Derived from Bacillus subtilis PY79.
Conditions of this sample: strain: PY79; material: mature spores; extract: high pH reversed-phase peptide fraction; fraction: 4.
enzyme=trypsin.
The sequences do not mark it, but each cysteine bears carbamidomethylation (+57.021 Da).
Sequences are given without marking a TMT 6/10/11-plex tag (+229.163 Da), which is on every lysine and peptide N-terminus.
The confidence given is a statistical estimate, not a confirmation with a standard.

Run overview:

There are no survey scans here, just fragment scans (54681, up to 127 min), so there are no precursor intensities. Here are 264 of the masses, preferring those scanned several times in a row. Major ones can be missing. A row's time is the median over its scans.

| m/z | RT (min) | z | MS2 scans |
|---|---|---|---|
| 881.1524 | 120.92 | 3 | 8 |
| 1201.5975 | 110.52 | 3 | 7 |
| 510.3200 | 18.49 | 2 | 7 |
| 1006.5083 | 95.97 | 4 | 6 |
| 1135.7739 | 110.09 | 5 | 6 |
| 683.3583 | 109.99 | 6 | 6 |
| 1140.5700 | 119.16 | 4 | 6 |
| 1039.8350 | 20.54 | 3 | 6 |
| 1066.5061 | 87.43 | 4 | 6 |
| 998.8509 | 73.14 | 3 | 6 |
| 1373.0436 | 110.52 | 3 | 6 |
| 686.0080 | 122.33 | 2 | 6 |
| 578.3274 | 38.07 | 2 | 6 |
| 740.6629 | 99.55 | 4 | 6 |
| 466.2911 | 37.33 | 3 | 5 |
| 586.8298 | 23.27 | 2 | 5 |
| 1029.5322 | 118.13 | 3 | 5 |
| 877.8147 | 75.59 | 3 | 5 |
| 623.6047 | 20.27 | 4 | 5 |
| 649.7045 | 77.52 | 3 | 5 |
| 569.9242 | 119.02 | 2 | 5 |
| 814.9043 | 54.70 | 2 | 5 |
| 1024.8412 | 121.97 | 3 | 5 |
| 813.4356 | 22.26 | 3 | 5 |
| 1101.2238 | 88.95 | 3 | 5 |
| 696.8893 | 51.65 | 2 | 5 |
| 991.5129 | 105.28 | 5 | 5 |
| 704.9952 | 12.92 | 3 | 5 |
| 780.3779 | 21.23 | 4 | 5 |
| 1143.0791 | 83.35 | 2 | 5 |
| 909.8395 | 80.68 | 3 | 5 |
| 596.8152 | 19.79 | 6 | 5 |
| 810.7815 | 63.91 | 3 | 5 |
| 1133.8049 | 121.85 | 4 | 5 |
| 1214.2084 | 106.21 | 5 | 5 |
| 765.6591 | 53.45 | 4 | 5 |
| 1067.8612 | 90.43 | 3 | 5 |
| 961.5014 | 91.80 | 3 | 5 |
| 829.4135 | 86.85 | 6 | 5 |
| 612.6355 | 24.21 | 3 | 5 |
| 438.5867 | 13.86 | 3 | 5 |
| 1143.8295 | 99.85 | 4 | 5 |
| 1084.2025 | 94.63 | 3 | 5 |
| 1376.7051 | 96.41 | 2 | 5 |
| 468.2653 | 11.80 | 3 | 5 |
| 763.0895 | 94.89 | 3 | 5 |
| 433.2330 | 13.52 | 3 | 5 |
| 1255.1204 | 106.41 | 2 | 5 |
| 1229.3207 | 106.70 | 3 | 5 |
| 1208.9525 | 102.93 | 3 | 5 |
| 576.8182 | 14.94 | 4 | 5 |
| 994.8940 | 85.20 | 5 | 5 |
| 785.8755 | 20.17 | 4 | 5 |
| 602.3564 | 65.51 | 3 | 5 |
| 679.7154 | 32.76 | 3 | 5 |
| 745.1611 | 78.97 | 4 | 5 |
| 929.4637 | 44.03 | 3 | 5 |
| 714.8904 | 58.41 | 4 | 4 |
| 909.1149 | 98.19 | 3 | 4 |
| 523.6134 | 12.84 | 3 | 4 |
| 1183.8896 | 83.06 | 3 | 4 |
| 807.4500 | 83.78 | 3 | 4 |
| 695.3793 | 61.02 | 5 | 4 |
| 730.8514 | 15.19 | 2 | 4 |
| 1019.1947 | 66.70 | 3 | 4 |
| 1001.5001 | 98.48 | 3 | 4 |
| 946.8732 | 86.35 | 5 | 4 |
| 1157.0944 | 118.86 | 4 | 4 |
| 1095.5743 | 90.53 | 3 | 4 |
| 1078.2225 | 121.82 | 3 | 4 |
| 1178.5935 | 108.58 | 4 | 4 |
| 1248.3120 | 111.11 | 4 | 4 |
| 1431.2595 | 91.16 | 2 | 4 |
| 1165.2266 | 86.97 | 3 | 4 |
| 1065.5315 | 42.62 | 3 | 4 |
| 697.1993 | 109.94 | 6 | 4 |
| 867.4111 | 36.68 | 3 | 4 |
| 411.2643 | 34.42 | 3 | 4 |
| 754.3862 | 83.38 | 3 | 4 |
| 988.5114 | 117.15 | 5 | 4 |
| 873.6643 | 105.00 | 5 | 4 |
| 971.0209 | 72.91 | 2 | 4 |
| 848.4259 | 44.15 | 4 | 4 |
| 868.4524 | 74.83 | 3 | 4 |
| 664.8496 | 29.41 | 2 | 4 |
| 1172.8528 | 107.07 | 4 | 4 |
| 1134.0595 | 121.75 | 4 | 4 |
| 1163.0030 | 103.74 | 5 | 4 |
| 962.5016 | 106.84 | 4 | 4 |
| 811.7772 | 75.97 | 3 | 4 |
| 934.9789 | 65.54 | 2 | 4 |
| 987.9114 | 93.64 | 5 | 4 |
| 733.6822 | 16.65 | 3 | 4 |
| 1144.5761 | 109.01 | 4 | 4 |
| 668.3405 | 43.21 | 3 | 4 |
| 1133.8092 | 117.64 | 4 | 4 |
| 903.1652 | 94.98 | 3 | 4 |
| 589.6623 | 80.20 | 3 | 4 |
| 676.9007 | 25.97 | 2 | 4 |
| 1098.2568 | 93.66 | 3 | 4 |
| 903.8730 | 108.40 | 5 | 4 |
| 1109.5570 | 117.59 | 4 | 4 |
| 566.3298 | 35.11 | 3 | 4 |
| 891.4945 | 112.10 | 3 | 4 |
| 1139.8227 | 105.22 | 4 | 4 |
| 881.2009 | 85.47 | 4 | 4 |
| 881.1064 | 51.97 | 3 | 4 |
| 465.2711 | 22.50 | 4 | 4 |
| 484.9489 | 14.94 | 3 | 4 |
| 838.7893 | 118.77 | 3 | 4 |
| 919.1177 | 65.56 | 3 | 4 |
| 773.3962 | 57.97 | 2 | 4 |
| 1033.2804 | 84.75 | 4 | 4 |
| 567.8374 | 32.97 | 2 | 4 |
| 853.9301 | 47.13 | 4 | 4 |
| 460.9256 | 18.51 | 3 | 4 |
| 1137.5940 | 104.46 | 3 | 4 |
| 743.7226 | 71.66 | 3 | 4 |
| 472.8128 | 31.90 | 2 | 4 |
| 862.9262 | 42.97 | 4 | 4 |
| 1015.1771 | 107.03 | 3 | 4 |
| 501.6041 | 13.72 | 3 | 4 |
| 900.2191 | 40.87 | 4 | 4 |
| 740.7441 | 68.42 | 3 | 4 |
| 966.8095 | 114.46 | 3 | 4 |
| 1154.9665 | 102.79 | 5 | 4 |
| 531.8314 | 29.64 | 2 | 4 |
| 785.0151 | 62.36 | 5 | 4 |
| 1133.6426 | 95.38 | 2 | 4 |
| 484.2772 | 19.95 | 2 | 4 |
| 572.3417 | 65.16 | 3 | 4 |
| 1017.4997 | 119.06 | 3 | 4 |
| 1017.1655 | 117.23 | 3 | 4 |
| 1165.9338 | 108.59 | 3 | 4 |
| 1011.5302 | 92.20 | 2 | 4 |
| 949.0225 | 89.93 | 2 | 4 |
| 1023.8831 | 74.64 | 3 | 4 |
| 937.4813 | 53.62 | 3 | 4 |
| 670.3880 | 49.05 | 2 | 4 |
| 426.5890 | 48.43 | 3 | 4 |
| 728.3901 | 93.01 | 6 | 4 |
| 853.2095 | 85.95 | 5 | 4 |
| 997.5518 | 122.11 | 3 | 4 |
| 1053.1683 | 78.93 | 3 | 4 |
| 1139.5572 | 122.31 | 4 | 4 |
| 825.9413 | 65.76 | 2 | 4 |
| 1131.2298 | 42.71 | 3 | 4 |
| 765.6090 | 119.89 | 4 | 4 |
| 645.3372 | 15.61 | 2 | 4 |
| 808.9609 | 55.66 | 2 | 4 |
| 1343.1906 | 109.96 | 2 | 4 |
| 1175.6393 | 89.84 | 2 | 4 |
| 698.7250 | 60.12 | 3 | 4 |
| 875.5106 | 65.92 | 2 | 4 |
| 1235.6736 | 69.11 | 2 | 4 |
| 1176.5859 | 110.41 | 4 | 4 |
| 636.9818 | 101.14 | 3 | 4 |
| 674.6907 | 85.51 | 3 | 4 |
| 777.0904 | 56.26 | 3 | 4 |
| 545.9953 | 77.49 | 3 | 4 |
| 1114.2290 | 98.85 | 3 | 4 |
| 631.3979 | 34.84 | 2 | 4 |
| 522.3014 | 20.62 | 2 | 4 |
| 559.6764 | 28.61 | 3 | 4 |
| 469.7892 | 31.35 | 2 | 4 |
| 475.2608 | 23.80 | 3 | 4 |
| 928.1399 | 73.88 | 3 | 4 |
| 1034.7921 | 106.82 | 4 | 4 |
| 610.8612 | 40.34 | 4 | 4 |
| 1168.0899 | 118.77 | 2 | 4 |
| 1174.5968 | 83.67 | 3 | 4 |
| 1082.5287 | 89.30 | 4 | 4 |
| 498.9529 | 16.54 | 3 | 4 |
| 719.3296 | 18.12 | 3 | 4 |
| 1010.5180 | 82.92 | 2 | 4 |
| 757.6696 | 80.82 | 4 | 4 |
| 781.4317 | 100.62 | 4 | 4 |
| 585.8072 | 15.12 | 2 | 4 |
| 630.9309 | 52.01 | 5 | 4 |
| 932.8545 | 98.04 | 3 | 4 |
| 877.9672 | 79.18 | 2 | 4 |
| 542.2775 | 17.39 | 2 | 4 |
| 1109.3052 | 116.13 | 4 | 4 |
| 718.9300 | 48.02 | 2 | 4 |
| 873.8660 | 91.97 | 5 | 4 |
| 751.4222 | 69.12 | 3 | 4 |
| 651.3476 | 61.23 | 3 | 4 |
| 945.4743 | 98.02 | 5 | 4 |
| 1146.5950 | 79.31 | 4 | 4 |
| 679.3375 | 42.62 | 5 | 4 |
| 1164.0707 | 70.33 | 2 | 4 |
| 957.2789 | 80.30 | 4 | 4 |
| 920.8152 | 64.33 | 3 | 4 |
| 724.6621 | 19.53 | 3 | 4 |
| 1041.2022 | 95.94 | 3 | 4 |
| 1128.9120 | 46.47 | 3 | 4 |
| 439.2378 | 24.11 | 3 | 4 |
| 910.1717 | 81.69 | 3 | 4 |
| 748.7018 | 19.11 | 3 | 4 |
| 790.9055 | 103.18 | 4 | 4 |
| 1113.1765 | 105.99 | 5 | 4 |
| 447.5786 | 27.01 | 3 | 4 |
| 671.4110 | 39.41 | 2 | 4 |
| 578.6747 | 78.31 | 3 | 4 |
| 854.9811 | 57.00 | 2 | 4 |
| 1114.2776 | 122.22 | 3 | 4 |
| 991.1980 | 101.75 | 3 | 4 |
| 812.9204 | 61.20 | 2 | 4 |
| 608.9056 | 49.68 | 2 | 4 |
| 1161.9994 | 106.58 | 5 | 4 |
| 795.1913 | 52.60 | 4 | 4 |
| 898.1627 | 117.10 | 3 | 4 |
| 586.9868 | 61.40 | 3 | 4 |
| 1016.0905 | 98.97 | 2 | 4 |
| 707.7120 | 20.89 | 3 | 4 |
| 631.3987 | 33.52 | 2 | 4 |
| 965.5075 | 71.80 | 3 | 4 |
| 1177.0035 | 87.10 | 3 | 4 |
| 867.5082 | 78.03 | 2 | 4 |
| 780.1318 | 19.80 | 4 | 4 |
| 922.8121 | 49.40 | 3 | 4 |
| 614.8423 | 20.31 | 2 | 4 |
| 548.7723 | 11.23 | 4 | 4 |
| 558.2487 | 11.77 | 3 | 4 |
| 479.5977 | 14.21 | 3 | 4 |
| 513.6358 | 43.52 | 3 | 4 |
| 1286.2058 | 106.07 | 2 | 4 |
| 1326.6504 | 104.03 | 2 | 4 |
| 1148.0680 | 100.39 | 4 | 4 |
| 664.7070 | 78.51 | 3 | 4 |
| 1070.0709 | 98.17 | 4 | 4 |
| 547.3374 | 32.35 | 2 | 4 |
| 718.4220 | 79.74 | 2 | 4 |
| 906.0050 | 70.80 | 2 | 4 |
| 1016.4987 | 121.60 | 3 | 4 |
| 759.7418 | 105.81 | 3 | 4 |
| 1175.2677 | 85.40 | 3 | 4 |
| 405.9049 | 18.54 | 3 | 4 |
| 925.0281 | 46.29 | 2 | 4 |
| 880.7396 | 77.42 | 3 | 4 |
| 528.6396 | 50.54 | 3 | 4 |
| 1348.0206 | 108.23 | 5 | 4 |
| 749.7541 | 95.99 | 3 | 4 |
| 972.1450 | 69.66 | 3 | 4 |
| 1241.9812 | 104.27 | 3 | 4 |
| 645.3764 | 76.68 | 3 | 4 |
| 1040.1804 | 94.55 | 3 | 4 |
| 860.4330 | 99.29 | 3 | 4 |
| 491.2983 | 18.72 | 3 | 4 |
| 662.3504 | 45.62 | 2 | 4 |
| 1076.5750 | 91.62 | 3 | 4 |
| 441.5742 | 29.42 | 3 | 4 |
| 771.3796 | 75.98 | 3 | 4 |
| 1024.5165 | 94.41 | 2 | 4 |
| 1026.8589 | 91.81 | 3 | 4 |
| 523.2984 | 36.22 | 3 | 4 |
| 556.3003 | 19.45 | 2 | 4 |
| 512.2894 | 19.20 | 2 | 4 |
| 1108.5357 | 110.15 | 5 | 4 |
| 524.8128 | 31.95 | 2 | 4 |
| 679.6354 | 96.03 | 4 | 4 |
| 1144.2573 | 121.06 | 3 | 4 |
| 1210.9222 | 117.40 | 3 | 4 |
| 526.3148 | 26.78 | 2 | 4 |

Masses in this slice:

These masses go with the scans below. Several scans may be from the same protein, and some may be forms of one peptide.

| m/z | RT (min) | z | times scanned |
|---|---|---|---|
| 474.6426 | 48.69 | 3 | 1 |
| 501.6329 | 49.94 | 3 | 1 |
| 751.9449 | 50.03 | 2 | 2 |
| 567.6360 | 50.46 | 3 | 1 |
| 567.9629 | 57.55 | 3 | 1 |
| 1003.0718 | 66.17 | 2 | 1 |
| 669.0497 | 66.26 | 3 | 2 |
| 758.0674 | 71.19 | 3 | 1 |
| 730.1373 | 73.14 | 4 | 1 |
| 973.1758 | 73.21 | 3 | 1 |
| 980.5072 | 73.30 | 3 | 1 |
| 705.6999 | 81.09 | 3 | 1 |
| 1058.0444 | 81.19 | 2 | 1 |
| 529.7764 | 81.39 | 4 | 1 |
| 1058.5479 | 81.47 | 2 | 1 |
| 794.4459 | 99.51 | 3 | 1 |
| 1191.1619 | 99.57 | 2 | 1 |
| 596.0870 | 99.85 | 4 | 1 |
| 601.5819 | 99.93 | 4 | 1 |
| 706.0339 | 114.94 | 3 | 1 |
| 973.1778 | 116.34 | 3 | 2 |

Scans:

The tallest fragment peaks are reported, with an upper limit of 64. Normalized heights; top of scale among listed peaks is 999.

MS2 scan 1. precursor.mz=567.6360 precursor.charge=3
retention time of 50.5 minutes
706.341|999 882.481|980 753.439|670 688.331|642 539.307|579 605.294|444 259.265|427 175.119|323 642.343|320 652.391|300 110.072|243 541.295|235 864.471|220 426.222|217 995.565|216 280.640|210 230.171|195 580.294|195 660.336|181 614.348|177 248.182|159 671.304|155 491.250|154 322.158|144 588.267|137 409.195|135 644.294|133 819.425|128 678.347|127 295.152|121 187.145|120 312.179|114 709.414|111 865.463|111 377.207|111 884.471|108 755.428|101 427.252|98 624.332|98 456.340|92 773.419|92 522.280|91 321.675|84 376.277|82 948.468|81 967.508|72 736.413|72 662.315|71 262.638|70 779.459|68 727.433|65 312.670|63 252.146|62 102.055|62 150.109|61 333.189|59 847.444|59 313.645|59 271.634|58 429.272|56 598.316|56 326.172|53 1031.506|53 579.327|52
Match: M(ox)NNTIETILNHR
Conf.: secure
Not ruled out: none close
Source protein: FMN reductase (NADPH) (nfrA1, P39605)
Peak assignments: 102.055 -> imm(E) | 110.072 -> imm(H) | 175.119 -> y1 | 230.171 -> whole tag | 295.152 -> y2-NH3 | 312.179 -> y2 | 377.207 -> b1 | 409.195 -> y3-NH3 | 426.222 -> y3 | 427.252 -> b2-CH4SO | 491.250 -> b2 | 522.280 -> y4-NH3 | 539.307 -> y4 | 541.295 -> b3-CH4SO | 588.267 -> b3-NH3 | 605.294 -> b3 | 642.343 -> b4-CH4SO | 652.391 -> y5 | 678.347 -> a4 | 688.331 -> b4-H2O | 706.341 -> b4 | 736.413 -> y6-NH3 | 753.439 -> y6 | 755.428 -> b5-CH4SO | 819.425 -> b5 | 864.471 -> y7-H2O | 865.463 -> y7-NH3 | 882.481 -> y7 | 884.471 -> b6-CH4SO | 948.468 -> b6 | 995.565 -> y8 | 1031.506 -> b7-H2O

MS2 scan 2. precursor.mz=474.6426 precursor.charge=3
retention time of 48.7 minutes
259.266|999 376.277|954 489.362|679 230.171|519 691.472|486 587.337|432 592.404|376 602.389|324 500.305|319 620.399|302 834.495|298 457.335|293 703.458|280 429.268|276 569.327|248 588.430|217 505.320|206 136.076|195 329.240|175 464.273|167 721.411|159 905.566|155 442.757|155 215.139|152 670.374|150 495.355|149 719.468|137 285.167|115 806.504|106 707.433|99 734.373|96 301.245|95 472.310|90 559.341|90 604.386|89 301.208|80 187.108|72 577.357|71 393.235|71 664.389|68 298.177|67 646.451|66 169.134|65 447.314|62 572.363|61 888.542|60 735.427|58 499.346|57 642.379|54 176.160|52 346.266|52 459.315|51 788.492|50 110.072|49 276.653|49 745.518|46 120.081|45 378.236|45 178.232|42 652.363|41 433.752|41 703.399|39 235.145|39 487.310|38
Match: no peptide assigned

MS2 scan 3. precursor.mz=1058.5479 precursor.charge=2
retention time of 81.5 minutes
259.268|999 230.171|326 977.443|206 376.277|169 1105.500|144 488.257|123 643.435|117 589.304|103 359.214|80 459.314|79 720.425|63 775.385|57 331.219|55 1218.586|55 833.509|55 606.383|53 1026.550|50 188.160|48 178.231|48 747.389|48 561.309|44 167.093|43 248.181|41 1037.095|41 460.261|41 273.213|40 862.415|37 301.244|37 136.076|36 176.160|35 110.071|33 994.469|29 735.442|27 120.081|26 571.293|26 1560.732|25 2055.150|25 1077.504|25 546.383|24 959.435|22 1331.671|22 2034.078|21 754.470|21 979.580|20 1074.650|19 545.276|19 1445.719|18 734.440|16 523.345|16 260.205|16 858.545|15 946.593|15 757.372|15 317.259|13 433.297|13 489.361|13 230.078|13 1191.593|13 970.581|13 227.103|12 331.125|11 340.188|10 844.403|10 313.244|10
Match: EETWSDQILNFM(ox)K via the M+1 peak
Conf.: secure
Not ruled out: none close
Source protein: FMN reductase (NADPH) (nfrA1, P39605)
Peak assignments: 120.081 -> imm(F) | 230.171 -> whole tag | 331.125 -> int(SDQ) | 331.219 -> a1 | 359.214 -> b1 | 376.277 -> y1 | 459.314 -> y2-CH4SO | 460.261 -> a2 | 488.257 -> b2 | 561.309 -> a3 | 571.293 -> b3-H2O | 589.304 -> b3 | 606.383 -> y3-CH4SO | 720.425 -> y4-CH4SO | 747.389 -> a4 | 757.372 -> b4-H2O | 775.385 -> b4 | 833.509 -> y5-CH4SO | 844.403 -> b5-H2O | 862.415 -> b5 | 946.593 -> y6-CH4SO | 959.435 -> b6-H2O | 977.443 -> b6 | 1074.650 -> y7-CH4SO | 1077.504 -> a7 | 1105.500 -> b7 | 1218.586 -> b8 | 1331.671 -> b9 | 1445.719 -> b10

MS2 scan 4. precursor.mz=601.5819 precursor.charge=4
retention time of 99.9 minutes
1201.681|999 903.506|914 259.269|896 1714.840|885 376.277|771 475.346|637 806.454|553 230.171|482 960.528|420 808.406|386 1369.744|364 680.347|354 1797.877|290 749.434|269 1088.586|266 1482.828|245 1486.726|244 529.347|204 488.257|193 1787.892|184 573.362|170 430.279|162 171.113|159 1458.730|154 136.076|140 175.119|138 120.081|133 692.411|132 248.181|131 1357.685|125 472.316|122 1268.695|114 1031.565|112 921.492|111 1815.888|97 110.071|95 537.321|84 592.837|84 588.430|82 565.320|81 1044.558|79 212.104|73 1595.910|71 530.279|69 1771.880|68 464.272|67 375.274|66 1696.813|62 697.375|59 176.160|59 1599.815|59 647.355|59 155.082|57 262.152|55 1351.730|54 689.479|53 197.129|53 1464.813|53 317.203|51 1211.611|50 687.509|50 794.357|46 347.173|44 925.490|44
Match: SFTDQLLTAEEIDTLVK plus a sodium ion in place of a proton (+21.982 Da), site not determined
Conf.: probable
Not ruled out: none close
Source protein: FMN reductase (NADPH) (nfrA1, P39605)
Peak assignments: 120.081 -> imm(F) | 230.171 -> whole tag | 317.203 -> b1 | 376.277 -> y1 | 464.272 -> b2 | 475.346 -> y2 | 537.321 -> a3 | 565.320 -> b3 | 588.430 -> y3 | 680.347 -> b4 | 689.479 -> y4 | 808.406 -> b5 | 921.492 -> b6 | 1268.695 -> y9 | 1351.730 -> y10-H2O | 1357.685 -> b10 | 1369.744 -> y10 | 1458.730 -> a11 | 1464.813 -> y11-H2O | 1482.828 -> y11 | 1486.726 -> b11 | 1595.910 -> y12 | 1599.815 -> b12 | 1714.840 -> b13 | 1787.892 -> a14 | 1797.877 -> b14-H2O | 1815.888 -> b14

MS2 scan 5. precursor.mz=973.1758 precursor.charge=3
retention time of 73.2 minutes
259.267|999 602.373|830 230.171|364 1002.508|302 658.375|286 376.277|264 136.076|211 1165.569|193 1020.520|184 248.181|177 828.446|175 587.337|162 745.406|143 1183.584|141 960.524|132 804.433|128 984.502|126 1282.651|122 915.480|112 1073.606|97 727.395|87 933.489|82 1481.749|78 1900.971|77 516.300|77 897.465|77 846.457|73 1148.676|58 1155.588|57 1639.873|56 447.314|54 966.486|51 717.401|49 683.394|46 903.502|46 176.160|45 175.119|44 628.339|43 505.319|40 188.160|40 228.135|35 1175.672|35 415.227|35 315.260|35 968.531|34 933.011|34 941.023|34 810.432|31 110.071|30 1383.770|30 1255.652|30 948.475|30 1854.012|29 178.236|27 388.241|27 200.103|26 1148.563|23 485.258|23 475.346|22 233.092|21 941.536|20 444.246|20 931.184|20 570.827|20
Match: SAQAASTSSYVQAYSIIGVSDPEK
Conf.: secure
Not ruled out: none close
Source protein: FMN reductase (NADPH) (nfrA1, P39605)
Peak assignments: 136.076 -> imm(Y) | 200.103 -> int(AQ) | 228.135 -> int(VQ) | 230.171 -> whole tag | 376.277 -> y1 | 388.241 -> b2 | 505.319 -> y2 | 516.300 -> b3 | 587.337 -> b4 | 602.373 -> y3 | 658.375 -> b5 | 717.401 -> y4 | 727.395 -> b6-H2O | 745.406 -> b6 | 804.433 -> y5 | 828.446 -> b7-H2O | 846.457 -> b7 | 903.502 -> y6 | 915.480 -> b8-H2O | 933.489 -> b8 | 960.524 -> y7 | 1002.508 -> b9-H2O | 1020.520 -> b9 | 1073.606 -> y8 | 1155.588 -> a10 | 1165.569 -> b10-H2O | 1183.584 -> b10 | 1282.651 -> b11 | 1481.749 -> b13

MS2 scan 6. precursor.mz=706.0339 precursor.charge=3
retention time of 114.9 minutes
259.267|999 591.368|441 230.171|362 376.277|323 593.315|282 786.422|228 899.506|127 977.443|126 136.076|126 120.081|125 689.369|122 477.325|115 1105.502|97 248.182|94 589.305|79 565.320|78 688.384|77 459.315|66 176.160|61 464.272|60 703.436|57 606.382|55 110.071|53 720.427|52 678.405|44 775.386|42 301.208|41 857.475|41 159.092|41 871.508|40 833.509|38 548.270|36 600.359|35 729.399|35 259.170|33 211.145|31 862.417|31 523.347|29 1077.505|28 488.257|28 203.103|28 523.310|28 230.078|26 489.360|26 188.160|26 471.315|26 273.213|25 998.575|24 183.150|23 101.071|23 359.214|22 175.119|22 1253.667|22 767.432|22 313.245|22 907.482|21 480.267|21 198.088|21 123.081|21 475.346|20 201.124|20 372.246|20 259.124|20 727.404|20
Match: EETWSDQILNFM(ox)K via the M+1 peak
Conf.: secure
Not ruled out: none close
Source protein: FMN reductase (NADPH) (nfrA1, P39605)
Peak assignments: 101.071 -> imm(Q) | 120.081 -> imm(F) | 159.092 -> imm(W) | 230.171 -> whole tag | 359.214 -> b1 | 376.277 -> y1 | 459.315 -> y2-CH4SO | 488.257 -> b2 | 523.310 -> y2 | 589.305 -> b3 | 606.382 -> y3-CH4SO | 720.427 -> y4-CH4SO | 775.386 -> b4 | 833.509 -> y5-CH4SO | 862.417 -> b5 | 977.443 -> b6 | 1077.505 -> a7 | 1105.502 -> b7

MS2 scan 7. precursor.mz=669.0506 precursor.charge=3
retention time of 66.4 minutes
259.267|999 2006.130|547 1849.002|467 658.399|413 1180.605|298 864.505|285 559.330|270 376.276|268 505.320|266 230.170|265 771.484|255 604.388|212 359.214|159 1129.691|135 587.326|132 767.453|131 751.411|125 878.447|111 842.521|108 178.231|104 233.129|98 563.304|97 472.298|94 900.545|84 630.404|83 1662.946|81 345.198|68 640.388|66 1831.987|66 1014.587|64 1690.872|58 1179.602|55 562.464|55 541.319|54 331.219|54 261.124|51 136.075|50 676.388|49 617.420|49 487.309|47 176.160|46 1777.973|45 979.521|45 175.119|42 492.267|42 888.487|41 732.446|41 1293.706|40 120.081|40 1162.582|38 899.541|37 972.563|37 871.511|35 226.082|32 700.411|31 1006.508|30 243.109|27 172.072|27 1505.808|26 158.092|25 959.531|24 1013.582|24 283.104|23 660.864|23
Match: ELSVLAGNQPYVEK
Conf.: secure
Not ruled out: none close
Source protein: FMN reductase (NADPH) (nfrA1, P39605)
Peak assignments: 136.075 -> imm(Y) | 230.170 -> whole tag | 243.109 -> int(AGN) | 331.219 -> a1 | 359.214 -> b1 | 376.276 -> y1 | 472.298 -> b2 | 487.309 -> y2-H2O | 505.320 -> y2 | 541.319 -> b3-H2O | 559.330 -> b3 | 604.388 -> y3 | 630.404 -> a4 | 640.388 -> b4-H2O | 658.399 -> b4 | 767.453 -> y4 | 771.484 -> b5 | 842.521 -> b6 | 864.505 -> y5 | 899.541 -> b7 | 1013.582 -> b8

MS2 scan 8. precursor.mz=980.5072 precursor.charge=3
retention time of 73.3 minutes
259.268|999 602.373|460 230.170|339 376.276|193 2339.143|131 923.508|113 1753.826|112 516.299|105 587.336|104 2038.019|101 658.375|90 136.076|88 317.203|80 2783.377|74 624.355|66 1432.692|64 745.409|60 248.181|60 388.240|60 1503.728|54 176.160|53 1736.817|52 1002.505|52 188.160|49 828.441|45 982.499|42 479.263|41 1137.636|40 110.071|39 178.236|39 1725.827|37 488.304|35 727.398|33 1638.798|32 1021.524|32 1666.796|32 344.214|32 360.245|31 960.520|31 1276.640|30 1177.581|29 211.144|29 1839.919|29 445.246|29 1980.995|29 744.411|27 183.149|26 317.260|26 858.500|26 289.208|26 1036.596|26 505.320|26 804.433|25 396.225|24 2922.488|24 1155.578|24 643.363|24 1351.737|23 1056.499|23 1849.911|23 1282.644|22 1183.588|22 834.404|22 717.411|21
Match: unidentified

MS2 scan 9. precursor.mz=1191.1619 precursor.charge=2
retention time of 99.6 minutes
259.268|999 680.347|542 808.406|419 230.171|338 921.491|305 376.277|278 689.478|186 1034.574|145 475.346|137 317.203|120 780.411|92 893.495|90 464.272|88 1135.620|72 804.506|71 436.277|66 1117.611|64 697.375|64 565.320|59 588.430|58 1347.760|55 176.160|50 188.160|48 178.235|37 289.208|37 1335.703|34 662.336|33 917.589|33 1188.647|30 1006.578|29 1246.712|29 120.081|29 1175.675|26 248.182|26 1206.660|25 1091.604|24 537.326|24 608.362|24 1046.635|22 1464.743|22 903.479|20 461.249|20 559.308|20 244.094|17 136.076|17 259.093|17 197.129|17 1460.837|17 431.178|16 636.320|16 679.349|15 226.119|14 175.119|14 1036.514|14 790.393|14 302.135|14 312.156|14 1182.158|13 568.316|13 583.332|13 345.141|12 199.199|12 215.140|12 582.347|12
Relative to scan 4, the neutral mass is about 21.99 Da lighter. The peaks in common include that scan's b3, b4, b5, b6, y1, y2, y3 and y4. Moved by the same mass: scan 4's b10 to 1335.703, b11 to 1464.743, y9 to 1246.712, y10 to 1347.760, y11 to 1460.837.
Match: SFTDQLLTAEEIDTLVK
Conf.: secure
Not ruled out: none close
Source protein: FMN reductase (NADPH) (nfrA1, P39605)
Peak assignments: 120.081 -> imm(F) | 197.129 -> int(LT-H2O) | 215.140 -> int(LT) | 230.171 -> whole tag | 244.094 -> int(DQ) | 259.093 -> int(EE) | 289.208 -> a1 | 302.135 -> int(TAE) | 317.203 -> b1 | 345.141 -> int(TDQ) | 376.277 -> y1 | 431.178 -> int(TAEE) | 436.277 -> a2 | 464.272 -> b2 | 475.346 -> y2 | 537.326 -> a3 | 565.320 -> b3 | 588.430 -> y3 | 662.336 -> b4-H2O | 680.347 -> b4 | 689.478 -> y4 | 780.411 -> a5 | 790.393 -> b5-H2O | 804.506 -> y5 | 808.406 -> b5 | 893.495 -> a6 | 903.479 -> b6-H2O | 917.589 -> y6 | 921.491 -> b6 | 1006.578 -> a7 | 1034.574 -> b7 | 1046.635 -> y7 | 1117.611 -> b8-H2O | 1135.620 -> b8 | 1175.675 -> y8 | 1182.158 -> precursor-H2O++ | 1188.647 -> b9-H2O | 1206.660 -> b9 | 1246.712 -> y9 | 1335.703 -> b10 | 1347.760 -> y10 | 1460.837 -> y11 | 1464.743 -> b11

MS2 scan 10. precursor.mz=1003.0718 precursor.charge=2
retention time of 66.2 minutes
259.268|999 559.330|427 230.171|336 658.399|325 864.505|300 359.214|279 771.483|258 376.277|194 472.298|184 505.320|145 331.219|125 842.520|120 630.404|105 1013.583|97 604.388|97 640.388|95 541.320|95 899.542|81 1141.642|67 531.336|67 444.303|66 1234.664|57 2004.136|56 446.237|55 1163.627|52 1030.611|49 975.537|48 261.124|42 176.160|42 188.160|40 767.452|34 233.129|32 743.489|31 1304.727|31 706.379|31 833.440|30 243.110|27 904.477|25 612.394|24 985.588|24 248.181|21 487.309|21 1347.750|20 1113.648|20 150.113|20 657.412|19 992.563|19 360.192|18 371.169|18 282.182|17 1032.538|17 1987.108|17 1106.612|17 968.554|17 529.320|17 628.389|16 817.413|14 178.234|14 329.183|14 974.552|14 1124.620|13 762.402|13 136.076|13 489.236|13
The same neutral mass as scan 7, at another charge and at about the same time. Shared peaks include scan 7's b6, b7, b8, y1, y2, y3, y4 and y5.
Match: ELSVLAGNQPYVEK
Conf.: secure
Not ruled out: none close
Source protein: FMN reductase (NADPH) (nfrA1, P39605)
Peak assignments: 136.076 -> imm(Y) | 230.171 -> whole tag | 233.129 -> int(PY-CO) | 243.110 -> int(NQ) | 261.124 -> int(PY) | 331.219 -> a1 | 359.214 -> b1 | 360.192 -> int(PYV) | 371.169 -> int(AGNQ) | 376.277 -> y1 | 444.303 -> a2 | 472.298 -> b2 | 487.309 -> y2-H2O | 489.236 -> int(PYVE) | 505.320 -> y2 | 531.336 -> a3 | 541.320 -> b3-H2O | 559.330 -> b3 | 604.388 -> y3 | 630.404 -> a4 | 640.388 -> b4-H2O | 658.399 -> b4 | 743.489 -> a5 | 767.452 -> y4 | 771.483 -> b5 | 842.520 -> b6 | 864.505 -> y5 | 899.542 -> b7 | 974.552 -> y6-H2O | 975.537 -> y6-NH3 | 985.588 -> a8 | 992.563 -> y6 | 1013.583 -> b8 | 1106.612 -> y7 | 1113.648 -> a9 | 1124.620 -> b9-NH3 | 1141.642 -> b9 | 1163.627 -> y8 | 1234.664 -> y9 | 1347.750 -> y10

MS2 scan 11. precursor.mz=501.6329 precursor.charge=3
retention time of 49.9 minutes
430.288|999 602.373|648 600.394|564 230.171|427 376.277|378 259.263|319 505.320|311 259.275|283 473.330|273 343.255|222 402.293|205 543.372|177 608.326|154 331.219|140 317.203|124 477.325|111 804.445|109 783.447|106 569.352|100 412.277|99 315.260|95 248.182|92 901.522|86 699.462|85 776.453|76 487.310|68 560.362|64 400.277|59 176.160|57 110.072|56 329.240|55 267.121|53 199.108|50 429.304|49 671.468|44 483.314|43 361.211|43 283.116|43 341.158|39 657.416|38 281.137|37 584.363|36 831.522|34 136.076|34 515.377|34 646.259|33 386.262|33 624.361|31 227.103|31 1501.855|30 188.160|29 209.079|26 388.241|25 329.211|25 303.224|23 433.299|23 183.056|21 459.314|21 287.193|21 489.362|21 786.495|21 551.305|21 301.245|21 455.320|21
Relative to scan 5, the neutral mass is about 1414.63 Da lighter. The peaks in common include scan 5's y1, y2 and y3.
Match: SIIGVSDPEK
Conf.: secure
Not ruled out: none close
Source protein: FMN reductase (NADPH) (nfrA1, P39605)
Peak assignments: 199.108 -> int(PE-CO) | 227.103 -> int(PE) | 230.171 -> whole tag | 317.203 -> b1 | 376.277 -> y1 | 402.293 -> a2 | 412.277 -> b2-H2O | 430.288 -> b2 | 487.310 -> y2-H2O | 505.320 -> y2 | 515.377 -> a3 | 543.372 -> b3 | 584.363 -> y3-H2O | 600.394 -> b4 | 602.373 -> y3 | 671.468 -> a5 | 699.462 -> b5 | 786.495 -> b6 | 901.522 -> b7

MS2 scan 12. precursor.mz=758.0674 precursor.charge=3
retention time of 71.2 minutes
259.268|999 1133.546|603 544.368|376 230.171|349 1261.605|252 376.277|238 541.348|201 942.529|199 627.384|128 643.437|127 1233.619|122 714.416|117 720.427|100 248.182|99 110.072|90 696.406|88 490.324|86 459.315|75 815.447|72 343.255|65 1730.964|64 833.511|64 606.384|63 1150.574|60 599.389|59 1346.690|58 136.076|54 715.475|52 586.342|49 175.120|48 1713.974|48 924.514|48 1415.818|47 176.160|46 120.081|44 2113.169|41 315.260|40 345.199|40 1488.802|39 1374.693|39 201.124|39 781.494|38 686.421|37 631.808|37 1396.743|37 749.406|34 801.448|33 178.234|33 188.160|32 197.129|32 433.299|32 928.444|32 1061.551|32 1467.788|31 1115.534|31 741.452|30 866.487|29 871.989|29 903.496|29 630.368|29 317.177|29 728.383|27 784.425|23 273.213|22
Match: REETWSDQILNFM(ox)K via the M+1 peak
Conf.: favoured
Not ruled out: none close
Source protein: FMN reductase (NADPH) (nfrA1, P39605), if the peptide is right
Peak assignments: 120.081 -> imm(F) | 230.171 -> whole tag | 376.277 -> y1 | 459.315 -> y2-CH4SO | 606.384 -> y3-CH4SO | 720.427 -> y4-CH4SO | 728.383 -> b4-NH3 | 784.425 -> y4 | 833.511 -> y5-CH4SO | 1115.534 -> b7-H2O | 1133.546 -> b7 | 1261.605 -> b8 | 1346.690 -> a9 | 1374.693 -> b9

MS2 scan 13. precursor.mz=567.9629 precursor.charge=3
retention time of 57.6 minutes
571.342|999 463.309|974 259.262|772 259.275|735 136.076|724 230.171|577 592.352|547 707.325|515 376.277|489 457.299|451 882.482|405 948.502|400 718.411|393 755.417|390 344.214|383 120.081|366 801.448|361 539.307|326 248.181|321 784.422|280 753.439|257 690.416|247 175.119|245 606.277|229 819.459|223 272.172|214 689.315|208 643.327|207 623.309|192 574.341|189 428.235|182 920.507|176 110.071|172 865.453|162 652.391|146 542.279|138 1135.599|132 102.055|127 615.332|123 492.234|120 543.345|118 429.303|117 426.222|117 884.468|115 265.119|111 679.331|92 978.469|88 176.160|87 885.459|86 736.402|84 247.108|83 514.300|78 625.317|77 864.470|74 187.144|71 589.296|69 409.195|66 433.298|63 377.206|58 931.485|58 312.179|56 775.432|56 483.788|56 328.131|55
Compared with scan 1, this peptide measures about 0.98 Da heavier. Recurring here: that scan's b1, y1, y2, y3, y4, y5, y6 and y7. Moved by the same mass: that scan's b2 to 492.234, b3 to 606.277, b4 to 707.325.
Match: M(ox)N(deam)NTIETILNHR
Conf.: probable
Not ruled out: none close
Source protein: FMN reductase (NADPH) (nfrA1, P39605)
Peak assignments: 102.055 -> imm(E) | 110.071 -> imm(H) | 175.119 -> y1 | 230.171 -> whole tag | 312.179 -> y2 | 377.206 -> b1 | 409.195 -> y3-NH3 | 426.222 -> y3 | 428.235 -> b2-CH4SO | 492.234 -> b2 | 539.307 -> y4 | 542.279 -> b3-CH4SO | 606.277 -> b3 | 643.327 -> b4-CH4SO | 652.391 -> y5 | 679.331 -> a4 | 689.315 -> b4-H2O | 707.325 -> b4 | 753.439 -> y6 | 864.470 -> y7-H2O | 865.453 -> y7-NH3 | 882.482 -> y7 | 885.459 -> b6-CH4SO

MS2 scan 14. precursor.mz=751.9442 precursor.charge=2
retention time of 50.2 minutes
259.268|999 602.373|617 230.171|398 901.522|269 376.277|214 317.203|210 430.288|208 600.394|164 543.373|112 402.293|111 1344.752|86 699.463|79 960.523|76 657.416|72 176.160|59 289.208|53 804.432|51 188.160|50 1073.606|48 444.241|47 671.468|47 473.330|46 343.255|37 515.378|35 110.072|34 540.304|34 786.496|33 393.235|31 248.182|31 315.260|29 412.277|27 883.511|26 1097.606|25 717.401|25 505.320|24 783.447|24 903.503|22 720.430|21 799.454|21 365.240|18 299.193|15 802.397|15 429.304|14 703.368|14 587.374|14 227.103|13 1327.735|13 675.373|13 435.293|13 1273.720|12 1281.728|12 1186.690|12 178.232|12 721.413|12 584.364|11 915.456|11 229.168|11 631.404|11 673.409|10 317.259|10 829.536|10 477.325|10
The same neutral mass as scan 11, in a different charge state and at about the same time. The peaks in common include that scan's b3, b4, b5, b6, b7, y1, y2 and y3.
Match: SIIGVSDPEK
Conf.: secure
Not ruled out: none close
Source protein: FMN reductase (NADPH) (nfrA1, P39605)
Peak assignments: 227.103 -> int(PE) | 230.171 -> whole tag | 289.208 -> a1 | 317.203 -> b1 | 376.277 -> y1 | 402.293 -> a2 | 412.277 -> b2-H2O | 430.288 -> b2 | 505.320 -> y2 | 515.378 -> a3 | 543.373 -> b3 | 584.364 -> y3-H2O | 600.394 -> b4 | 602.373 -> y3 | 671.468 -> a5 | 699.463 -> b5 | 717.401 -> y4 | 786.496 -> b6 | 804.432 -> y5 | 883.511 -> b7-H2O | 901.522 -> b7 | 903.503 -> y6 | 960.523 -> y7 | 1073.606 -> y8 | 1186.690 -> y9

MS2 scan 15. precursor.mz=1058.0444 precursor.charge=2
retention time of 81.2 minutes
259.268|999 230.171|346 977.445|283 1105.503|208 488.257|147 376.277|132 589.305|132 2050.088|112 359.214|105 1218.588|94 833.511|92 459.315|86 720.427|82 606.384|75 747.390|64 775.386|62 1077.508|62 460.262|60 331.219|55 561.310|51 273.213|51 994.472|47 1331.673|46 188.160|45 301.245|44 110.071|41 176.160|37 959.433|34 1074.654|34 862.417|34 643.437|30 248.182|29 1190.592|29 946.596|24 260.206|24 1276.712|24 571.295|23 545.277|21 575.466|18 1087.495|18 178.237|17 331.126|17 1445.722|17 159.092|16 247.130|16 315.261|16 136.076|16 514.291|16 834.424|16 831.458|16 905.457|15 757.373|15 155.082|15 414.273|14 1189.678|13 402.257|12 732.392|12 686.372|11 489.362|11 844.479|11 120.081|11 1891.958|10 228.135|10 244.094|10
Match: EETWSDQILNFM(ox)K
Conf.: secure
Not ruled out: none close
Source protein: FMN reductase (NADPH) (nfrA1, P39605)
Peak assignments: 120.081 -> imm(F) | 159.092 -> imm(W) | 230.171 -> whole tag | 331.126 -> int(SDQ) | 331.219 -> a1 | 359.214 -> b1 | 376.277 -> y1 | 459.315 -> y2-CH4SO | 460.262 -> a2 | 488.257 -> b2 | 561.310 -> a3 | 571.295 -> b3-H2O | 589.305 -> b3 | 606.384 -> y3-CH4SO | 720.427 -> y4-CH4SO | 747.390 -> a4 | 757.373 -> b4-H2O | 775.386 -> b4 | 833.511 -> y5-CH4SO | 834.424 -> a5 | 862.417 -> b5 | 946.596 -> y6-CH4SO | 959.433 -> b6-H2O | 977.445 -> b6 | 1074.654 -> y7-CH4SO | 1077.508 -> a7 | 1087.495 -> b7-H2O | 1105.503 -> b7 | 1189.678 -> y8-CH4SO | 1190.592 -> a8 | 1218.588 -> b8 | 1276.712 -> y9-CH4SO | 1331.673 -> b9 | 1445.722 -> b10

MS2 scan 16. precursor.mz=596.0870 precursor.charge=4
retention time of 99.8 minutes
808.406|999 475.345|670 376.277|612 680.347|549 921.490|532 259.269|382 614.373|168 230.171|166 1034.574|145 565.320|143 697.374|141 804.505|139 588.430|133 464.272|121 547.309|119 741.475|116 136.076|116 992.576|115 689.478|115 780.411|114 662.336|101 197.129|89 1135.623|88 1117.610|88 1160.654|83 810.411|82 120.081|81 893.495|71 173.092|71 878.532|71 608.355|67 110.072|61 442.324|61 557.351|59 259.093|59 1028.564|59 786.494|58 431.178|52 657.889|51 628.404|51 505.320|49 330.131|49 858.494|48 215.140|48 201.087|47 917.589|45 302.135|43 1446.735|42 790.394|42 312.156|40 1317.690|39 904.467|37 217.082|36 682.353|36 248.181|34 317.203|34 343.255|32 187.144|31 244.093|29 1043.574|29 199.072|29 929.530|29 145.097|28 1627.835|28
The same neutral mass as scan 9, in a different charge state and at about the same time. The peaks in common include that scan's b7, b8, y1, y2, y3, y4, y5 and y6.
Match: SFTDQLLTAEEIDTLVK
Conf.: secure
Not ruled out: none close
Source protein: FMN reductase (NADPH) (nfrA1, P39605)
Peak assignments: 120.081 -> imm(F) | 145.097 -> int(TA-CO) | 173.092 -> int(TA) | 187.144 -> int(LT-CO) | 197.129 -> int(LT-H2O) | 199.072 -> int(TD-H2O) | 201.087 -> int(AE) | 215.140 -> int(LT) | 217.082 -> int(TD) | 230.171 -> whole tag | 244.093 -> int(DQ) | 259.093 -> int(EE) | 302.135 -> int(TAE) | 317.203 -> b1 | 330.131 -> int(AEE) | 376.277 -> y1 | 431.178 -> int(TAEE) | 464.272 -> b2 | 475.345 -> y2 | 547.309 -> b3-H2O | 565.320 -> b3 | 588.430 -> y3 | 662.336 -> b4-H2O | 680.347 -> b4 | 689.478 -> y4 | 780.411 -> a5 | 786.494 -> y5-H2O | 790.394 -> b5-H2O | 804.505 -> y5 | 808.406 -> b5 | 893.495 -> a6 | 904.467 -> b6-NH3 | 917.589 -> y6 | 921.490 -> b6 | 1034.574 -> b7 | 1117.610 -> b8-H2O | 1135.623 -> b8 | 1317.690 -> b10-H2O | 1446.735 -> b11-H2O

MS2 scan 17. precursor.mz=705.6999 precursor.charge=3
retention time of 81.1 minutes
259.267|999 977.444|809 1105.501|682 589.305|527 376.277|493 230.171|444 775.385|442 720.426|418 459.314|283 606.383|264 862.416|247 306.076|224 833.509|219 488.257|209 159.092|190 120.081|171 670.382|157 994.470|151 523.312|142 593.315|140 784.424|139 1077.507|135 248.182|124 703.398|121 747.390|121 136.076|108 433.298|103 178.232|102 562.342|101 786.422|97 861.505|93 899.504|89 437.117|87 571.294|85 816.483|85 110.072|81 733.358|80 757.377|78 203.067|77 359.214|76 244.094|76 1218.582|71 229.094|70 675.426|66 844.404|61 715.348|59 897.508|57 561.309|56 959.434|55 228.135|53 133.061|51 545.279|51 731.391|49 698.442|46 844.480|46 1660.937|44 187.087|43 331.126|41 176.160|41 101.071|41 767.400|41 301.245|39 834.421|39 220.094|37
The same neutral mass as scan 15, at another charge and at about the same time. The peaks in common include scan 15's b2, b3, b4, b5, b6, b7, b8 and y1.
Match: EETWSDQILNFM(ox)K
Conf.: secure
Not ruled out: none close
Source protein: FMN reductase (NADPH) (nfrA1, P39605)
Peak assignments: 101.071 -> imm(Q) | 120.081 -> imm(F) | 159.092 -> imm(W) | 203.067 -> int(SD) | 228.135 -> int(LN) | 230.171 -> whole tag | 244.094 -> int(DQ) | 331.126 -> int(SDQ) | 359.214 -> b1 | 376.277 -> y1 | 459.314 -> y2-CH4SO | 488.257 -> b2 | 523.312 -> y2 | 561.309 -> a3 | 571.294 -> b3-H2O | 589.305 -> b3 | 606.383 -> y3-CH4SO | 670.382 -> y3 | 720.426 -> y4-CH4SO | 747.390 -> a4 | 757.377 -> b4-H2O | 767.400 -> y4-NH3 | 775.385 -> b4 | 784.424 -> y4 | 833.509 -> y5-CH4SO | 834.421 -> a5 | 844.404 -> b5-H2O | 862.416 -> b5 | 897.508 -> y5 | 959.434 -> b6-H2O | 977.444 -> b6 | 1077.507 -> a7 | 1105.501 -> b7 | 1218.582 -> b8

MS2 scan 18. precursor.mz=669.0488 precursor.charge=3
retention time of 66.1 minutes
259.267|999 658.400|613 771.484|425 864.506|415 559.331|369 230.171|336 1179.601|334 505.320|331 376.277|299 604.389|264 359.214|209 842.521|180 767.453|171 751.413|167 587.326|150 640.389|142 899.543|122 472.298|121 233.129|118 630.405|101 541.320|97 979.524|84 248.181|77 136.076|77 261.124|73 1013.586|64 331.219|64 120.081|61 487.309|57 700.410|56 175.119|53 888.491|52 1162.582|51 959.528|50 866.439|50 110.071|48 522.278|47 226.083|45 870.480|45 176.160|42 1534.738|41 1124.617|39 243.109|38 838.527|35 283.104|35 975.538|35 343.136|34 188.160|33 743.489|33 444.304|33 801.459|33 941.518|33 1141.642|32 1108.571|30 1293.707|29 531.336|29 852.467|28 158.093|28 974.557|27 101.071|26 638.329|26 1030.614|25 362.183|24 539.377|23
Same neutral mass as scan 10, at another charge and at about the same time. Recurring here: that scan's b7, b8, b9, y1, y2, y3, y4 and y5.
Match: ELSVLAGNQPYVEK
Conf.: secure
Not ruled out: none close
Source protein: FMN reductase (NADPH) (nfrA1, P39605)
Peak assignments: 101.071 -> imm(Q) | 136.076 -> imm(Y) | 230.171 -> whole tag | 233.129 -> int(PY-CO) | 243.109 -> int(NQ) | 261.124 -> int(PY) | 331.219 -> a1 | 359.214 -> b1 | 376.277 -> y1 | 444.304 -> a2 | 472.298 -> b2 | 487.309 -> y2-H2O | 505.320 -> y2 | 531.336 -> a3 | 541.320 -> b3-H2O | 559.331 -> b3 | 604.389 -> y3 | 630.405 -> a4 | 640.389 -> b4-H2O | 658.400 -> b4 | 743.489 -> a5 | 767.453 -> y4 | 771.484 -> b5 | 842.521 -> b6 | 864.506 -> y5 | 899.543 -> b7 | 974.557 -> y6-H2O | 975.538 -> y6-NH3 | 1013.586 -> b8 | 1124.617 -> b9-NH3 | 1141.642 -> b9

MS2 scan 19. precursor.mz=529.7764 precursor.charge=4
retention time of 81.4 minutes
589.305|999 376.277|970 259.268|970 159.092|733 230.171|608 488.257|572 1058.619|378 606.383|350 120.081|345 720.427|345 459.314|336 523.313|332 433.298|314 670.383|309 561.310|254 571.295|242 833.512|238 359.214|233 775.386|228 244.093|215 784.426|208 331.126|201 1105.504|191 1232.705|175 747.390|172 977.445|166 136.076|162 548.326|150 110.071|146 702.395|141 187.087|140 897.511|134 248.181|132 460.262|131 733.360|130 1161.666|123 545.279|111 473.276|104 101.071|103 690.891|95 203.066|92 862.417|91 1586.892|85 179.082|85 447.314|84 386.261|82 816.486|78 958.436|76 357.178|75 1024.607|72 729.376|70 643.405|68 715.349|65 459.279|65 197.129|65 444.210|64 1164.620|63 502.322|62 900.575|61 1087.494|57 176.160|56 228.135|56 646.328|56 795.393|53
Match: EETWSDQILNFM(ox)K via the M+1 peak
Conf.: secure
Not ruled out: none close
Source protein: FMN reductase (NADPH) (nfrA1, P39605)
Peak assignments: 101.071 -> imm(Q) | 120.081 -> imm(F) | 159.092 -> imm(W) | 203.066 -> int(SD) | 228.135 -> int(LN) | 230.171 -> whole tag | 244.093 -> int(DQ) | 331.126 -> int(SDQ) | 357.178 -> int(DQI) | 359.214 -> b1 | 376.277 -> y1 | 444.210 -> int(SDQI) | 459.314 -> y2-CH4SO | 460.262 -> a2 | 488.257 -> b2 | 523.313 -> y2 | 561.310 -> a3 | 571.295 -> b3-H2O | 589.305 -> b3 | 606.383 -> y3-CH4SO | 670.383 -> y3 | 720.427 -> y4-CH4SO | 747.390 -> a4 | 775.386 -> b4 | 784.426 -> y4 | 833.512 -> y5-CH4SO | 862.417 -> b5 | 897.511 -> y5 | 977.445 -> b6 | 1087.494 -> b7-H2O | 1105.504 -> b7

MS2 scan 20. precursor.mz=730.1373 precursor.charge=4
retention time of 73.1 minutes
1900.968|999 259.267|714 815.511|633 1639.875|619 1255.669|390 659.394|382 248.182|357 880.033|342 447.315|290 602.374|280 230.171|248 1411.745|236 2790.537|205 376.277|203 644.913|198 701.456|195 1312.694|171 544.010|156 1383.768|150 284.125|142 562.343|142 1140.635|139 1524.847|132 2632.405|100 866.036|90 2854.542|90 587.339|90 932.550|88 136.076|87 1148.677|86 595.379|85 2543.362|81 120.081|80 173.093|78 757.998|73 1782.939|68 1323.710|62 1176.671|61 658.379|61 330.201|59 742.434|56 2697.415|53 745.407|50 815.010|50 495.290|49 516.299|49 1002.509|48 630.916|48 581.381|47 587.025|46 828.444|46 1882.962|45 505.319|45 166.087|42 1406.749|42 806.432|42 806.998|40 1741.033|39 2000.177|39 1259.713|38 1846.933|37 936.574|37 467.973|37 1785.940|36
Same neutral mass as scan 5, at another charge and at about the same time. The peaks in common include that scan's b3, b4, b5, b6, y1, y2 and y3.
Match: SAQAASTSSYVQAYSIIGVSDPEK
Conf.: probable
Not ruled out: none close
Source protein: FMN reductase (NADPH) (nfrA1, P39605)
Peak assignments: 136.076 -> imm(Y) | 230.171 -> whole tag | 376.277 -> y1 | 505.319 -> y2 | 516.299 -> b3 | 587.339 -> b4 | 602.374 -> y3 | 658.379 -> b5 | 745.407 -> b6 | 828.444 -> b7-H2O | 1002.509 -> b9-H2O

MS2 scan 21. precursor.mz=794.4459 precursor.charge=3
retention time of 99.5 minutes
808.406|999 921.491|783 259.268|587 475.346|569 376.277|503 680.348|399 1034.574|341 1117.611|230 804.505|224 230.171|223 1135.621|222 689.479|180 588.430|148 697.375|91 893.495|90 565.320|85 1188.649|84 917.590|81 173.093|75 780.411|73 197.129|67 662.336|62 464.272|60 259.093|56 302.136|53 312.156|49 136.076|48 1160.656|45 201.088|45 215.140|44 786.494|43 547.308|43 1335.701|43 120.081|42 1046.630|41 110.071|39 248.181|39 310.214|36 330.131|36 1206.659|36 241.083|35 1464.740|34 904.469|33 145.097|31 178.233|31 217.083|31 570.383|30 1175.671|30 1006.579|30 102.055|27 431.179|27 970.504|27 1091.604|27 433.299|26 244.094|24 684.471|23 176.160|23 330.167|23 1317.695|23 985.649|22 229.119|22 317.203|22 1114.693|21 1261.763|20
Same neutral mass as scan 16, in a different charge state and at about the same time. Recurring here: scan 16's b7, b8, y1, y2, y3, y4, y5 and y6.
Match: SFTDQLLTAEEIDTLVK
Conf.: secure
Not ruled out: none close
Source protein: FMN reductase (NADPH) (nfrA1, P39605)
Peak assignments: 102.055 -> imm(E) | 120.081 -> imm(F) | 145.097 -> int(TA-CO) | 173.093 -> int(TA) | 197.129 -> int(LT-H2O) | 201.088 -> int(AE) | 215.140 -> int(LT) | 217.083 -> int(TD) | 229.119 -> int(ID) | 230.171 -> whole tag | 241.083 -> int(EE-H2O) | 244.094 -> int(DQ) | 259.093 -> int(EE) | 302.136 -> int(TAE) | 312.156 -> int(IDT-H2O) | 317.203 -> b1 | 330.131 -> int(AEE) | 330.167 -> int(IDT) | 376.277 -> y1 | 431.179 -> int(TAEE) | 464.272 -> b2 | 475.346 -> y2 | 547.308 -> b3-H2O | 565.320 -> b3 | 588.430 -> y3 | 662.336 -> b4-H2O | 680.348 -> b4 | 689.479 -> y4 | 780.411 -> a5 | 786.494 -> y5-H2O | 804.505 -> y5 | 808.406 -> b5 | 893.495 -> a6 | 904.469 -> b6-NH3 | 917.590 -> y6 | 921.491 -> b6 | 1006.579 -> a7 | 1034.574 -> b7 | 1046.630 -> y7 | 1117.611 -> b8-H2O | 1135.621 -> b8 | 1175.671 -> y8 | 1188.649 -> b9-H2O | 1206.659 -> b9 | 1317.695 -> b10-H2O | 1335.701 -> b10 | 1464.740 -> b11

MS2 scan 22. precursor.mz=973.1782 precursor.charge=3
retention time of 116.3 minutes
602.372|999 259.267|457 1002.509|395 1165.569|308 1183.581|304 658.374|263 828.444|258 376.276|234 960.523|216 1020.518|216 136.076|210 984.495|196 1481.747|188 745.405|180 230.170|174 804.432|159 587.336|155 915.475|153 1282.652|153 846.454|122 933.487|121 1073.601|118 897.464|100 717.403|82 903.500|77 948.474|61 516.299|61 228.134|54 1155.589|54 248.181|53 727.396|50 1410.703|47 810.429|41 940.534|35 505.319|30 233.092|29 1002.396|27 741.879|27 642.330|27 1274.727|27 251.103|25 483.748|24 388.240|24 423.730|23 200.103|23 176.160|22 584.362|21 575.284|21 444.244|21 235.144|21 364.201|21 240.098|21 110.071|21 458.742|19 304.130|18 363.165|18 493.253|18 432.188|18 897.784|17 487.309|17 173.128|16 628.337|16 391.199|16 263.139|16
The same precursor as scan 5, but 43 min later. The peaks in common include scan 5's y1, y2, y3, y4, y5, y6, y7 and y8.
Match: SAQAASTSSYVQAYSIIGVSDPEK
Conf.: secure
Not ruled out: none close
Source protein: FMN reductase (NADPH) (nfrA1, P39605)
Peak assignments: 136.076 -> imm(Y) | 200.103 -> int(AQ) | 228.134 -> int(VQ) | 230.170 -> whole tag | 233.092 -> int(SY-H2O) | 235.144 -> int(YV-CO) | 251.103 -> int(SY) | 263.139 -> int(YV) | 363.165 -> int(QAY) | 376.276 -> y1 | 388.240 -> b2 | 391.199 -> int(YVQ) | 487.309 -> y2-H2O | 505.319 -> y2 | 516.299 -> b3 | 584.362 -> y3-H2O | 587.336 -> b4 | 602.372 -> y3 | 658.374 -> b5 | 717.403 -> y4 | 727.396 -> b6-H2O | 745.405 -> b6 | 804.432 -> y5 | 828.444 -> b7-H2O | 846.454 -> b7 | 903.500 -> y6 | 915.475 -> b8-H2O | 933.487 -> b8 | 960.523 -> y7 | 1002.509 -> b9-H2O | 1020.518 -> b9 | 1073.601 -> y8 | 1155.589 -> a10 | 1165.569 -> b10-H2O | 1183.581 -> b10 | 1282.652 -> b11 | 1410.703 -> b12 | 1481.747 -> b13

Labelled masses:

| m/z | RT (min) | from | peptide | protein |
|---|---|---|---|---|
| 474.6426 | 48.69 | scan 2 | unknown | - |
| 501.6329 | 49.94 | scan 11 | SIIGVSDPEK | nfrA1 |
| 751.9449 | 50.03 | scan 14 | SIIGVSDPEK | nfrA1 |
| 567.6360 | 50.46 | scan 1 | M(ox)NNTIETILNHR | nfrA1 |
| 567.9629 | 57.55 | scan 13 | M(ox)N(deam)NTIETILNHR | nfrA1 |
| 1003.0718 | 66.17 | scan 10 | ELSVLAGNQPYVEK | nfrA1 |
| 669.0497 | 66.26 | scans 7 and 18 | ELSVLAGNQPYVEK | nfrA1 |
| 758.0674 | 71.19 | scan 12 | REETWSDQILNFM(ox)K via the M+1 peak (uncertain) | nfrA1, if the peptide is right |
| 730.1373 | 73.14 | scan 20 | SAQAASTSSYVQAYSIIGVSDPEK | nfrA1 |
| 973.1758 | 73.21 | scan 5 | SAQAASTSSYVQAYSIIGVSDPEK | nfrA1 |
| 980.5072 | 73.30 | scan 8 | unknown | - |
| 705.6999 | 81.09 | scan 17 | EETWSDQILNFM(ox)K | nfrA1 |
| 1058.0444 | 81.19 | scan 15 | EETWSDQILNFM(ox)K | nfrA1 |
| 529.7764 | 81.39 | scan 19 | EETWSDQILNFM(ox)K via the M+1 peak | nfrA1 |
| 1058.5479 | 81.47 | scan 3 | EETWSDQILNFM(ox)K via the M+1 peak | nfrA1 |
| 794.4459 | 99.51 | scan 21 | SFTDQLLTAEEIDTLVK | nfrA1 |
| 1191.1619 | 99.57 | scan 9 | SFTDQLLTAEEIDTLVK | nfrA1 |
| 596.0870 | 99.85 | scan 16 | SFTDQLLTAEEIDTLVK | nfrA1 |
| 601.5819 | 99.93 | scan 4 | SFTDQLLTAEEIDTLVK and a sodium ion in place of a proton (+21.982 Da), position not fixed by the fragments | nfrA1 |
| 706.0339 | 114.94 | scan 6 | EETWSDQILNFM(ox)K via the M+1 peak | nfrA1 |
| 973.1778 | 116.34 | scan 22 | SAQAASTSSYVQAYSIIGVSDPEK | nfrA1 |

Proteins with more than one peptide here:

- Scans 1, 3, 4, 5, 6, 7, 9, 10, 11, 13, 14, 15, 16, 17, 18, 19, 20, 21 and 22: 6 peptides of FMN reductase (NADPH) (nfrA1, P39605). These scans cover residues 1-12, 16-56, 59-72 and 218-230 of its 249 residues. Scan 12 may belong here too.